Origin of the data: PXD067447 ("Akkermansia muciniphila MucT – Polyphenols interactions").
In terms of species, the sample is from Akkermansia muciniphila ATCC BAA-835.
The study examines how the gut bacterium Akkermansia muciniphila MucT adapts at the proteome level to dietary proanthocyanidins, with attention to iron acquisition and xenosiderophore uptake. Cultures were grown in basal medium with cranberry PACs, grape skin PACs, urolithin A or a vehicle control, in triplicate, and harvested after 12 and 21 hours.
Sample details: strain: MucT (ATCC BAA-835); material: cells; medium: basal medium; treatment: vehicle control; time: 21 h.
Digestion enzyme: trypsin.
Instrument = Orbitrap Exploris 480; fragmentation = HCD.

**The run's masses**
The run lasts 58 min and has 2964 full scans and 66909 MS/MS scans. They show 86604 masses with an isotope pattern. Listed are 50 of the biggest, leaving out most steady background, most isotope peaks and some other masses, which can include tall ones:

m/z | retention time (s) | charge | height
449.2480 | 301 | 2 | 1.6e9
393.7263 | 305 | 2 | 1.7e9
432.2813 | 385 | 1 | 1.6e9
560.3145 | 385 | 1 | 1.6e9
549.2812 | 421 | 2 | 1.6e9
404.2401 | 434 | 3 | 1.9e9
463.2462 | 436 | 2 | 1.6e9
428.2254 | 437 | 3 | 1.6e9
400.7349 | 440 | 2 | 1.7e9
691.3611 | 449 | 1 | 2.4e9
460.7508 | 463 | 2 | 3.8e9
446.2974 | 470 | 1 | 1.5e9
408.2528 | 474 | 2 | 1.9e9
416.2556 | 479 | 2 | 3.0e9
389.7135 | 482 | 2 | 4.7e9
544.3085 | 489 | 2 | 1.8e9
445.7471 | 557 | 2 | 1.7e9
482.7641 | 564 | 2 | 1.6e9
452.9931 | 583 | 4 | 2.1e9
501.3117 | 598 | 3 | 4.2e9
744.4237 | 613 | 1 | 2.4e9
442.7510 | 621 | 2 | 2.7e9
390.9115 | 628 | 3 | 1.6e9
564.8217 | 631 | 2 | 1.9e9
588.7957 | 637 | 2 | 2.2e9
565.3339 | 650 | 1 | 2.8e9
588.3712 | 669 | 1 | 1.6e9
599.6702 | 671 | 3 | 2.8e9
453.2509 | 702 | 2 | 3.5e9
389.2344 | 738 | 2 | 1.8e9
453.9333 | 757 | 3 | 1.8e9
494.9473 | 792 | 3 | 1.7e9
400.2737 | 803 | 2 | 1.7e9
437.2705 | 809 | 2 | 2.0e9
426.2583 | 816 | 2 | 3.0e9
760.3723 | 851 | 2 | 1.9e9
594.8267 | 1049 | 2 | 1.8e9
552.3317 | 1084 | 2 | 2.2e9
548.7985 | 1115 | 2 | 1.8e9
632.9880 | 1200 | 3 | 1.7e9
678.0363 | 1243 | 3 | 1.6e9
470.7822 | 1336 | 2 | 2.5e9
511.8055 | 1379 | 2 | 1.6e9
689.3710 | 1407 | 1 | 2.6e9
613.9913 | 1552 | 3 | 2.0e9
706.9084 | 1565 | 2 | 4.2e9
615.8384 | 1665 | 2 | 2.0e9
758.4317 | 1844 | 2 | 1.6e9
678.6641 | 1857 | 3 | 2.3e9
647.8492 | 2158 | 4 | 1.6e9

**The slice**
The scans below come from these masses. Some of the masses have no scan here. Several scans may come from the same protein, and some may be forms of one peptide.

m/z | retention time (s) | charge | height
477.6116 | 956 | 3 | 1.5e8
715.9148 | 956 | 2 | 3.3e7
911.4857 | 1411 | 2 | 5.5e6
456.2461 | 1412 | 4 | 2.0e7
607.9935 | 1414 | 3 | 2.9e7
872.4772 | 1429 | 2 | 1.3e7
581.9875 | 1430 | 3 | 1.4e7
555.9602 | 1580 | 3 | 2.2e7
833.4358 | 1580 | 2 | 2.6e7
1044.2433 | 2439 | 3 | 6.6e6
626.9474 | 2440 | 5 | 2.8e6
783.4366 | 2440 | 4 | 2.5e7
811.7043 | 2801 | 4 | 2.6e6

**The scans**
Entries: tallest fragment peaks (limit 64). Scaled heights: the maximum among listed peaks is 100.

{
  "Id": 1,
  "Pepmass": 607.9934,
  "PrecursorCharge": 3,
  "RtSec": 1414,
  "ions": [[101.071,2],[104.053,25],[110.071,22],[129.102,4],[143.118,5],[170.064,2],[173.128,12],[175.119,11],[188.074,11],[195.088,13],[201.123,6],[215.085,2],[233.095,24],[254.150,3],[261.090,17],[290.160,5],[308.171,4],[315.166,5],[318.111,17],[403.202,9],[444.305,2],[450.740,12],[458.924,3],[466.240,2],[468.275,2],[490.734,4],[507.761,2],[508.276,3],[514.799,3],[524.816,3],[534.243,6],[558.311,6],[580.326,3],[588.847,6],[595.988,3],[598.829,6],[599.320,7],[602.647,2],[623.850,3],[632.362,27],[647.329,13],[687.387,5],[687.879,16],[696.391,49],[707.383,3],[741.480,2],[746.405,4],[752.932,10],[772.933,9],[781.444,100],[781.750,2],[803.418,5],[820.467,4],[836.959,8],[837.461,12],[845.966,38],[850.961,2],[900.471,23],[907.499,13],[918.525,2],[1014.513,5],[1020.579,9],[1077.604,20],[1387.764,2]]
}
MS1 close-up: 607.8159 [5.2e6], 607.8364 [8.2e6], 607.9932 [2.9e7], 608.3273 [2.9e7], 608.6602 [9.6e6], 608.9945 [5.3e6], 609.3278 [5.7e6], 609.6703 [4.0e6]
Assignment: MEGIQSQLYKAELRR (confidence 0.99)
From: Non-specific serine/threonine protein kinase (Amuc_1769, B2UMN1)
Identified fragments: 175.119 y1+; 444.305 y3+; 468.275 y7++; 524.816 y8++; 588.847 y9++; 632.362 y10++; 696.391 y11++; 752.932 y12++; 781.444 y13++; 845.966 y14++; 261.090 b2+; 318.111 b3+; 580.326 y9-NH3++; 623.850 y10-NH3++; 687.387 y11-H2O++; 687.879 y11-NH3++; 772.933 y13-NH3++; 836.959 y14-H2O++; 233.095 a2+; 101.071 Imm-Q; 104.053 Imm-M; 837.461 y14-H2O++ iso1
Likely interfering peptide: SINPGVIMNNR [z=2] - 201.123 b2+; 315.166 b3+; 403.202 y3+; 534.243 y4+; 647.329 y5+; 803.418 y7+; 900.471 y8+; 1014.513 y9+

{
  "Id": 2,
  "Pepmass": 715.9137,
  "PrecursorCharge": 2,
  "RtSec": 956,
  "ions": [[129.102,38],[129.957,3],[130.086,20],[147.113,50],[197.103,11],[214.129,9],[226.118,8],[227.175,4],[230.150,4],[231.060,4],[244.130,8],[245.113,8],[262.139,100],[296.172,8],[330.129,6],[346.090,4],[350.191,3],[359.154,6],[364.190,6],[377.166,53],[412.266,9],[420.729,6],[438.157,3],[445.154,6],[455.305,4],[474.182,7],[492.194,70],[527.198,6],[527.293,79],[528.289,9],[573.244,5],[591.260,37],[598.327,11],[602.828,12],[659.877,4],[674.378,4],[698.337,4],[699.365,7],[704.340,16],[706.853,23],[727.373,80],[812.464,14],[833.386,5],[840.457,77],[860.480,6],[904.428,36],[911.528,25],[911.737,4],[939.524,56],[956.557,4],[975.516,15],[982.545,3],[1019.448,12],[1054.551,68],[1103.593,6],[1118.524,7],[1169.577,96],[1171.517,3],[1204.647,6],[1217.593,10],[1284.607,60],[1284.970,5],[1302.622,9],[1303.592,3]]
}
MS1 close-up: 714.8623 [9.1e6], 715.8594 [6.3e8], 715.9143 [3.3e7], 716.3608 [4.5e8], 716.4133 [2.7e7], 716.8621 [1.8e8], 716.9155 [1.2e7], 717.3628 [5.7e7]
Assignment: LLTKDSVEEKIR (confidence 0.90)
From: Non-specific serine/threonine protein kinase (Amuc_1769, B2UMN1)
Identified fragments: 674.378 y5+; 860.480 y7+; 975.516 y8+; 1103.593 y9+; 1204.647 y10+; 602.828 y10++; 227.175 b2+
Likely interfering peptide: GRVVDAEIVDDDK [z=2] - 147.113 y1+; 214.129 b2+; 262.139 y2+; 377.166 y3+; 412.266 b4+; 492.194 y4+; 527.293 b5+; 591.260 y5+; 598.327 b6+; 704.340 y6+; 727.373 b7+; 833.386 y7+; 840.457 b8+; 904.428 y8+; 939.524 b9+; 1019.448 y9+; 1054.551 b10+; 1118.524 y10+; 1169.577 b11+; 1217.593 y11+; 1284.607 b12+

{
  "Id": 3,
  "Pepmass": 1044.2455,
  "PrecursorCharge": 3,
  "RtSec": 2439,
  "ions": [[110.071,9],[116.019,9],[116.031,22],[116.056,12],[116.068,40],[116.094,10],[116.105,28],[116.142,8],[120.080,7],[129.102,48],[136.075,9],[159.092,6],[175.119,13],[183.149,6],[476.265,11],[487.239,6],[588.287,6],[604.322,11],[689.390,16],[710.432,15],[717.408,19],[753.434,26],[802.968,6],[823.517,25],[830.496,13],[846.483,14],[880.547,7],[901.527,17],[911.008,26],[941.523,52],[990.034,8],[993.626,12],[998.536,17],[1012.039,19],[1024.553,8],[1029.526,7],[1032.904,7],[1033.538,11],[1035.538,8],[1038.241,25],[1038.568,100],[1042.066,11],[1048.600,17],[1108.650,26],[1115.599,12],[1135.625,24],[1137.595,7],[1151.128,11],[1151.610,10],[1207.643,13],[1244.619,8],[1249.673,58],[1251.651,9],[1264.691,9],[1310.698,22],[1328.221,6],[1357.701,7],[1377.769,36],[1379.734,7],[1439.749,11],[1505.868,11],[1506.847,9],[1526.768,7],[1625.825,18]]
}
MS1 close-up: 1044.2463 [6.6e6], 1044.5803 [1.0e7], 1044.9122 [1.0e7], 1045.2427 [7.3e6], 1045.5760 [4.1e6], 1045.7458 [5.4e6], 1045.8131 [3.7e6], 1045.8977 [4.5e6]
Assignment: RIQQALLGLDSDESVKKNSFAILQGLMR (confidence 0.99)
From: Non-specific serine/threonine protein kinase (Amuc_1769, B2UMN1)
Identified fragments: 175.119 y1+; 476.265 y4+; 604.322 y5+; 717.408 y6+; 830.496 y7+; 901.527 y8+; 1048.600 y9+; 1135.625 y10+; 1249.673 y11+; 1377.769 y12+; 689.390 y12++; 1505.868 y13+; 753.434 y13++; 802.968 y14++; 846.483 y15++; 911.008 y16++; 1012.039 y18++; 710.432 b6+; 823.517 b7+; 880.547 b8+; 993.626 b9+; 1108.650 b10+; 1310.698 b12+; 1439.749 b13+; 1526.768 b14+; 1625.825 b15+; 941.523 b17++; 998.536 b18++; 1042.066 b19++; 1115.599 b20++; 1151.128 b21++; 1207.643 b22++; 1328.221 b24++; 990.034 b18-NH3++; 1033.538 b19-NH3++; 1038.241 parent-H2O+++; 1038.568 parent-NH3+++; 120.080 Imm-F

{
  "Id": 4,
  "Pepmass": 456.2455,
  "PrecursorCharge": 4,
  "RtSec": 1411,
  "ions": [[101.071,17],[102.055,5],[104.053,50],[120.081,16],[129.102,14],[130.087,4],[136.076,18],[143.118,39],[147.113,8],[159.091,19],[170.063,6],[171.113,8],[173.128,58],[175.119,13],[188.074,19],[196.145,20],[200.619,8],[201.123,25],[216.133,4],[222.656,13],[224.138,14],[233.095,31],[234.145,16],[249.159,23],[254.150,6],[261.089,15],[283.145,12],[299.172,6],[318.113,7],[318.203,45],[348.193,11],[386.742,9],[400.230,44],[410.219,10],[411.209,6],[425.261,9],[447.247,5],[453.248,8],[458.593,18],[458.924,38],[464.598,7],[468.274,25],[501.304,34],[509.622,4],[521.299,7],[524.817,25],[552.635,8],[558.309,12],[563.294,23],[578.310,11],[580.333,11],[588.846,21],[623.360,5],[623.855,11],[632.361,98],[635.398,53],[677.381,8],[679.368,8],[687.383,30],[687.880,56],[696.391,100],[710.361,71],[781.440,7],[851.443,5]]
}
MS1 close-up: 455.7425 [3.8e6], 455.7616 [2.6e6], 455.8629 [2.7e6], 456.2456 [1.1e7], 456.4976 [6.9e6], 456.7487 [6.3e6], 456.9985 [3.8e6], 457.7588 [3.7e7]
Same neutral mass as scan 1, at another charge and at about the same time. The peaks in common include scan 1's b3+, y1+, y7++, y8++, y9++, y10++, y11++ and y13++.
Assignment: MEGIQSQLYKAELRR (confidence 0.99)
From: Non-specific serine/threonine protein kinase (Amuc_1769, B2UMN1)
Identified fragments: 175.119 y1+; 222.656 y3++; 386.742 y6++; 468.274 y7++; 524.817 y8++; 588.846 y9++; 632.361 y10++; 696.391 y11++; 464.598 y11+++; 781.440 y13++; 521.299 y13+++; 261.089 b2+; 318.113 b3+; 580.333 y9-NH3++; 623.360 y10-H2O++; 687.383 y11-H2O++; 687.880 y11-NH3++; 233.095 a2+; 143.118 internal GI-CO; 171.113 internal GI; 299.172 internal GIQ; 101.071 Imm-Q; 102.055 Imm-E; 104.053 Imm-M; 136.076 Imm-Y

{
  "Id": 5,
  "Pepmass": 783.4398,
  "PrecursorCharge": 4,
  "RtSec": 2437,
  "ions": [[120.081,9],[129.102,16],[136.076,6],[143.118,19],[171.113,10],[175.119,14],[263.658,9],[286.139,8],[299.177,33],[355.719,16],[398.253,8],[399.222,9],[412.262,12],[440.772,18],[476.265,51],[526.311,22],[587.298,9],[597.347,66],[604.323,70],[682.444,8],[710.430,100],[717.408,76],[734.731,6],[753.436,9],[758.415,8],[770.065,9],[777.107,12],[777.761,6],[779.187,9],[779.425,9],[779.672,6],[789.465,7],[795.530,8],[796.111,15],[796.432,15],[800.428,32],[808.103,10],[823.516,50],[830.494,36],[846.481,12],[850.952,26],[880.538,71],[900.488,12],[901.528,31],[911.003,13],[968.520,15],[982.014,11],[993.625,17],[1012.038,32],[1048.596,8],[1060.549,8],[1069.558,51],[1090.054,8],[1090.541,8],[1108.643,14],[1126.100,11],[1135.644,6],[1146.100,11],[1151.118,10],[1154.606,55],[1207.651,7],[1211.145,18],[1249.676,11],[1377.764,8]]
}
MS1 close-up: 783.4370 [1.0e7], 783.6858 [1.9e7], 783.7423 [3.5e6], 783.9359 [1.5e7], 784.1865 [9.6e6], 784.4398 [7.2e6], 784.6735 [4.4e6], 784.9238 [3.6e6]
Same neutral mass as scan 3, at another charge and at about the same time. Recurring here: scan 3's y8+, y9+, y11+, y12+, y13++, y15++, y16++ and y18++.
Assignment: RIQQALLGLDSDESVKKNSFAILQGLMR (confidence 0.90)
From: Non-specific serine/threonine protein kinase (Amuc_1769, B2UMN1)
Identified fragments: 175.119 y1+; 476.265 y4+; 604.323 y5+; 717.408 y6+; 830.494 y7+; 901.528 y8+; 1048.596 y9+; 1249.676 y11+; 1377.764 y12+; 753.436 y13++; 846.481 y15++; 911.003 y16++; 968.520 y17++; 1012.038 y18++; 1069.558 y19++; 1126.100 y20++; 1154.606 y21++; 770.065 y21+++; 1211.145 y22++; 398.253 b3+; 526.311 b4+; 263.658 b4++; 597.347 b5+; 299.177 b5++; 710.430 b6+; 355.719 b6++; 823.516 b7+; 412.262 b7++; 880.538 b8+; 440.772 b8++; 993.625 b9+; 1108.643 b10+; 1151.118 b21++; 1207.651 b22++; 587.298 y5-NH3+; 1060.549 y19-H2O++; 1146.100 y21-NH3++; 143.118 internal LG-CO; 171.113 internal LG; 286.139 internal GLD; 399.222 internal LGLD; 120.081 Imm-F

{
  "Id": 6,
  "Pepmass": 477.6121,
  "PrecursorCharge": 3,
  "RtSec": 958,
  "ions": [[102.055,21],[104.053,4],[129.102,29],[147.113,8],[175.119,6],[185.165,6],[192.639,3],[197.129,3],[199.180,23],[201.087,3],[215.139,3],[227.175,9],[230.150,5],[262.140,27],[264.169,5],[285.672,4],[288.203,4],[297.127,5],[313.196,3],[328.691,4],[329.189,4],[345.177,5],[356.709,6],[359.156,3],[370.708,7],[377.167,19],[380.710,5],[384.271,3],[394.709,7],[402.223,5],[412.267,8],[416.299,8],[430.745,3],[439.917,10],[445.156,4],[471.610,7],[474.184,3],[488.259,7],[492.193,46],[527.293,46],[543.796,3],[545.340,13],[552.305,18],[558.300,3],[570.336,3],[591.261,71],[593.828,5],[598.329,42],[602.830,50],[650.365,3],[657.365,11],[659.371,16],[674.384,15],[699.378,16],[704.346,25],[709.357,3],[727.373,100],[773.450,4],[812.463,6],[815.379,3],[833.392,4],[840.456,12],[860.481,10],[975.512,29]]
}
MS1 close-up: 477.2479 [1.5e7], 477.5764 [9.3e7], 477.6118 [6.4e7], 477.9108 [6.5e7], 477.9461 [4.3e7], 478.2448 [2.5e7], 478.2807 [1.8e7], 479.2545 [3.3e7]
The same neutral mass as scan 2, in a different charge state and at about the same time. Shared peaks include scan 2's b2+, y5+, y7+, y8+ and y10++.
Assignment: LLTKDSVEEKIR (confidence 0.99)
From: Non-specific serine/threonine protein kinase (Amuc_1769, B2UMN1)
Identified fragments: 175.119 y1+; 288.203 y2+; 416.299 y3+; 545.340 y4+; 674.384 y5+; 773.450 y6+; 860.481 y7+; 430.745 y7++; 975.512 y8+; 488.259 y8++; 552.305 y9++; 602.830 y10++; 402.223 y10+++; 659.371 y11++; 439.917 y11+++; 227.175 b2+; 264.169 y4-H2O++; 328.691 y5-H2O++; 543.796 y9-NH3++; 593.828 y10-H2O++; 650.365 y11-H2O++; 199.180 a2+; 471.610 parent-H2O+++; 345.177 internal TKD; 102.055 Imm-E
Likely interfering peptide: GRVVDAEIVDDDK [z=3] - 147.113 y1+; 262.140 y2+; 313.196 b3+; 377.167 y3+; 412.267 b4+; 492.193 y4+; 527.293 b5+; 591.261 y5+; 598.329 b6+; 704.346 y6+; 727.373 b7+; 833.392 y7+; 840.456 b8+

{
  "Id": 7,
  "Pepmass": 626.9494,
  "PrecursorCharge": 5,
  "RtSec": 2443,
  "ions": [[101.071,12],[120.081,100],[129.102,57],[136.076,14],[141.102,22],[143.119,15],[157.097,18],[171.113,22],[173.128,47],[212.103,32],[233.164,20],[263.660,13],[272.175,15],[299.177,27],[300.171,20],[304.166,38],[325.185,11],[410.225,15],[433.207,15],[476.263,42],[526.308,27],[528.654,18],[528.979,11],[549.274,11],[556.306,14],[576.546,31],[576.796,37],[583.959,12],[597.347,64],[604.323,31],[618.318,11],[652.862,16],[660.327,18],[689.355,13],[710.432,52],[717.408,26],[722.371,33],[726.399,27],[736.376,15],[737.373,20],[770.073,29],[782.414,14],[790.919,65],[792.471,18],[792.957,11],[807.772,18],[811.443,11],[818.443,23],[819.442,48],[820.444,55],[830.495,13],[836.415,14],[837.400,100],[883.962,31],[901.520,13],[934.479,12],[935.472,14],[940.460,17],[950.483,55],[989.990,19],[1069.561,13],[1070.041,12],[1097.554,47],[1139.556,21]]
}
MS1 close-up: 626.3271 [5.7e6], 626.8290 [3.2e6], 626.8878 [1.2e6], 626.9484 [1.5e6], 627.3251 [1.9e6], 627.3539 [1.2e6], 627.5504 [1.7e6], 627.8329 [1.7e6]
The same neutral mass as scan 3, at another charge and at about the same time. The peaks in common include that scan's b6+, y4+, y5+, y6+, y7+ and y8+.
Assignment: RIQQALLGLDSDESVKKNSFAILQGLMR (confidence 0.90)
From: Non-specific serine/threonine protein kinase (Amuc_1769, B2UMN1)
Identified fragments: 476.263 y4+; 604.323 y5+; 717.408 y6+; 830.495 y7+; 901.520 y8+; 1069.561 y19++; 770.073 y21+++; 807.772 y22+++; 526.308 b4+; 263.660 b4++; 597.347 b5+; 299.177 b5++; 710.432 b6+; 101.071 Imm-Q; 120.081 Imm-F
Likely interfering peptide: GVFLDFADEIK [z=2] - 157.097 b2+; 304.166 b3+; 722.371 y6+; 837.400 y7+; 950.483 y8+; 1097.554 y9+

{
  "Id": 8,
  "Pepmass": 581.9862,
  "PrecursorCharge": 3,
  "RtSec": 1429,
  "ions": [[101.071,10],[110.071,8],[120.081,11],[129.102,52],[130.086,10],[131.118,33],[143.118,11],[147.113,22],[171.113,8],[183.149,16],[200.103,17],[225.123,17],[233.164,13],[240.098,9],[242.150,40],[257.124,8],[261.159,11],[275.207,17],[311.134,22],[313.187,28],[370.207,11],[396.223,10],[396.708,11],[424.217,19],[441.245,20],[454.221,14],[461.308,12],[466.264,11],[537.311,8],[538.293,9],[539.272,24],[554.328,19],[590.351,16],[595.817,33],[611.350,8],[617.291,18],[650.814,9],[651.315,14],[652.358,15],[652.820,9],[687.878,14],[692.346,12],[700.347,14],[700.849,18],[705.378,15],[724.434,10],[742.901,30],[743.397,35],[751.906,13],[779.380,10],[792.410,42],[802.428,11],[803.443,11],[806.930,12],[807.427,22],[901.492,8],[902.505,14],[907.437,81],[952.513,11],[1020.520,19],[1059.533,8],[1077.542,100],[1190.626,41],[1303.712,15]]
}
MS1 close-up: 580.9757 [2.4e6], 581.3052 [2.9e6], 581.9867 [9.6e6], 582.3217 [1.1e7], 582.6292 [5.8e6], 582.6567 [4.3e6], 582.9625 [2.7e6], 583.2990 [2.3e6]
Assignment: IQQALLGLDSDESVKK (confidence 0.99)
From: Non-specific serine/threonine protein kinase (Amuc_1769, B2UMN1)
Identified fragments: 147.113 y1+; 275.207 y2+; 461.308 y4+; 590.351 y5+; 705.378 y6+; 792.410 y7+; 396.708 y7++; 907.437 y8+; 454.221 y8++; 1020.520 y9+; 1077.542 y10+; 539.272 y10++; 1190.626 y11+; 595.817 y11++; 1303.712 y12+; 652.358 y12++; 687.878 y13++; 751.906 y14++; 242.150 b2+; 370.207 b3+; 441.245 b4+; 554.328 b5+; 724.434 b7+; 129.102 y1-H2O+; 130.086 y1-NH3+; 1059.533 y10-H2O+; 742.901 y14-H2O++; 743.397 y14-NH3++; 806.930 y15-H2O++; 807.427 y15-NH3++; 225.123 b2-NH3+; 424.217 b4-NH3+; 143.118 internal LG-CO; 171.113 internal LG; 200.103 internal QA; 257.124 internal QQ; 313.187 internal QAL; 101.071 Imm-Q

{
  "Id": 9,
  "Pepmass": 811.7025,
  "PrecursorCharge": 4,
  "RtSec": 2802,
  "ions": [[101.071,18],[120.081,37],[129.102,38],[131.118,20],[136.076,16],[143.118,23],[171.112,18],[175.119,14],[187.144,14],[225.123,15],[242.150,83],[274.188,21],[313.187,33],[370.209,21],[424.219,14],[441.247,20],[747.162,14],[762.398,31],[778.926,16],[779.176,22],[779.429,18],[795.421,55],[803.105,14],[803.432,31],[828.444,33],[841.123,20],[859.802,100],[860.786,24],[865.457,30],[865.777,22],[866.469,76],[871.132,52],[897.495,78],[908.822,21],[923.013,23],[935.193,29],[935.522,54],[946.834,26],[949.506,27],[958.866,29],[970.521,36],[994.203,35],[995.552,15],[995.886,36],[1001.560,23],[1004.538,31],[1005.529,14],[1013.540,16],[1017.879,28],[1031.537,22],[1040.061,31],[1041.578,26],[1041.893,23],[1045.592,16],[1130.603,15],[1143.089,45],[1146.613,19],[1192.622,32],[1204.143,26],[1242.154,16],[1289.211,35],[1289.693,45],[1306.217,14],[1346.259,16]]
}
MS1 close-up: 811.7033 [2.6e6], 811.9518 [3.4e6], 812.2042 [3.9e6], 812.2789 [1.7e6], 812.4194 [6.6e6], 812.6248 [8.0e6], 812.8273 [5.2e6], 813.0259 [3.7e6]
Relative to scan 8, the neutral mass is about 1499.84 Da heavier. The peaks in common include that scan's b2+, b3+ and b4+. Moved by the same mass, divided by the ion's charge: that scan's y7++ to 1146.613 (y20++ here), y8++ to 1204.143 (y21++ here), y10++ to 1289.211 (y23++ here).
Assignment: IQQALLGLDSDESVKKNSFAILQGLMRLR (confidence 0.90)
From: Non-specific serine/threonine protein kinase (Amuc_1769, B2UMN1)
Identified fragments: 175.119 y1+; 1045.592 y18++; 1146.613 y20++; 1204.143 y21++; 803.105 y21+++; 1289.211 y23++; 859.802 y23+++; 897.495 y24+++; 935.193 y25+++; 958.866 y26+++; 1001.560 y27+++; 242.150 b2+; 370.209 b3+; 441.247 b4+; 225.123 b2-NH3+; 424.219 b4-NH3+; 935.522 b9-NH3+; 313.187 internal QAL; 101.071 Imm-Q; 120.081 Imm-F; 803.432 y21+++ iso1

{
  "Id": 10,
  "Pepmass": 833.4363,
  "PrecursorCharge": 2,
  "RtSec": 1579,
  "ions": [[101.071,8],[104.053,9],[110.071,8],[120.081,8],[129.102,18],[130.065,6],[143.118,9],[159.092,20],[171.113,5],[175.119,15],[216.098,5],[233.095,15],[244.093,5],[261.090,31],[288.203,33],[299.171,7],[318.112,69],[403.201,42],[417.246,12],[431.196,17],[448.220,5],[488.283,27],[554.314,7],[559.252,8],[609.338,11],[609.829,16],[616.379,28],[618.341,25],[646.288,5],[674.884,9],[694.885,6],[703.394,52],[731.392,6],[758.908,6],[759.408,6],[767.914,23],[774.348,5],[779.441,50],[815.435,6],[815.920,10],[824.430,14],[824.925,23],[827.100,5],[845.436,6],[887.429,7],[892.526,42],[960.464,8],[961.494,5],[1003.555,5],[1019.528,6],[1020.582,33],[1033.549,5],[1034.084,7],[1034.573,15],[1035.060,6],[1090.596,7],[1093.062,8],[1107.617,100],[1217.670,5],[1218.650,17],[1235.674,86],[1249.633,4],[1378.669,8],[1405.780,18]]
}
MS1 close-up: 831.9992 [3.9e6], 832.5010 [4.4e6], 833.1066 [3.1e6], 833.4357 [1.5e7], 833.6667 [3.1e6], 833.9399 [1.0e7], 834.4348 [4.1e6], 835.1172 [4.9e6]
Compared with scan 4, this peptide measures about 156.09 Da lighter. Recurring here: that scan's b2+, b3+ and y1+. Moved by the same mass, divided by the ion's charge: scan 4's y10++ to 554.314 (y9++ here), y11++ to 618.341 (y10++ here), y13++ to 703.394 (y12++ here).
Assignment: MEGIQSQLYKAELR (confidence 0.99)
From: Non-specific serine/threonine protein kinase (Amuc_1769, B2UMN1)
Identified fragments: 175.119 y1+; 288.203 y2+; 417.246 y3+; 488.283 y4+; 616.379 y5+; 779.441 y6+; 892.526 y7+; 1020.582 y8+; 1107.617 y9+; 554.314 y9++; 1235.674 y10+; 618.341 y10++; 674.884 y11++; 1405.780 y12+; 703.394 y12++; 767.914 y13++; 261.090 b2+; 318.112 b3+; 431.196 b4+; 559.252 b5+; 646.288 b6+; 774.348 b7+; 887.429 b8+; 1249.633 b11+; 1378.669 b12+; 1003.555 y8-NH3+; 1090.596 y9-NH3+; 1217.670 y10-H2O+; 1218.650 y10-NH3+; 609.338 y10-H2O++; 609.829 y10-NH3++; 694.885 y12-NH3++; 758.908 y13-H2O++; 759.408 y13-NH3++; 233.095 a2+; 403.201 a4+; 824.430 parent-H2O++; 824.925 parent-NH3++; 143.118 internal GI-CO; 171.113 internal GI; 216.098 internal QS; 299.171 internal GIQ; 101.071 Imm-Q; 104.053 Imm-M

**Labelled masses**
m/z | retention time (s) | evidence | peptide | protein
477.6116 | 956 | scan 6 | LLTKDSVEEKIR | Non-specific serine/threonine protein kinase (B2UMN1)
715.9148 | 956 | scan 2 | LLTKDSVEEKIR | Non-specific serine/threonine protein kinase (B2UMN1)
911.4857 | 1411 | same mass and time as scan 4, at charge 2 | MEGIQSQLYKAELRR | Non-specific serine/threonine protein kinase (B2UMN1)
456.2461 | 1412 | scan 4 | MEGIQSQLYKAELRR | Non-specific serine/threonine protein kinase (B2UMN1)
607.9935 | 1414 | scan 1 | MEGIQSQLYKAELRR | Non-specific serine/threonine protein kinase (B2UMN1)
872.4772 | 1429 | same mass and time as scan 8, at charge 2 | IQQALLGLDSDESVKK | Non-specific serine/threonine protein kinase (B2UMN1)
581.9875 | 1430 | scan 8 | IQQALLGLDSDESVKK | Non-specific serine/threonine protein kinase (B2UMN1)
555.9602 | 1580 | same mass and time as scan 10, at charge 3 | MEGIQSQLYKAELR | Non-specific serine/threonine protein kinase (B2UMN1)
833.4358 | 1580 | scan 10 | MEGIQSQLYKAELR | Non-specific serine/threonine protein kinase (B2UMN1)
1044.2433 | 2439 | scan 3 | RIQQALLGLDSDESVKKNSFAILQGLMR | Non-specific serine/threonine protein kinase (B2UMN1)
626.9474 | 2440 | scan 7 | RIQQALLGLDSDESVKKNSFAILQGLMR | Non-specific serine/threonine protein kinase (B2UMN1)
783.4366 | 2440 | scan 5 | RIQQALLGLDSDESVKKNSFAILQGLMR | Non-specific serine/threonine protein kinase (B2UMN1)
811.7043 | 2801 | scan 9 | IQQALLGLDSDESVKKNSFAILQGLMRLR | Non-specific serine/threonine protein kinase (B2UMN1)

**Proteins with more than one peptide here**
- Scans 1, 2, 3, 4, 5, 6, 7, 8, 9 and 10: 6 peptides of Non-specific serine/threonine protein kinase (Amuc_1769, B2UMN1). These scans cover residues 937-980 and 1120-1131 of its 1171 residues.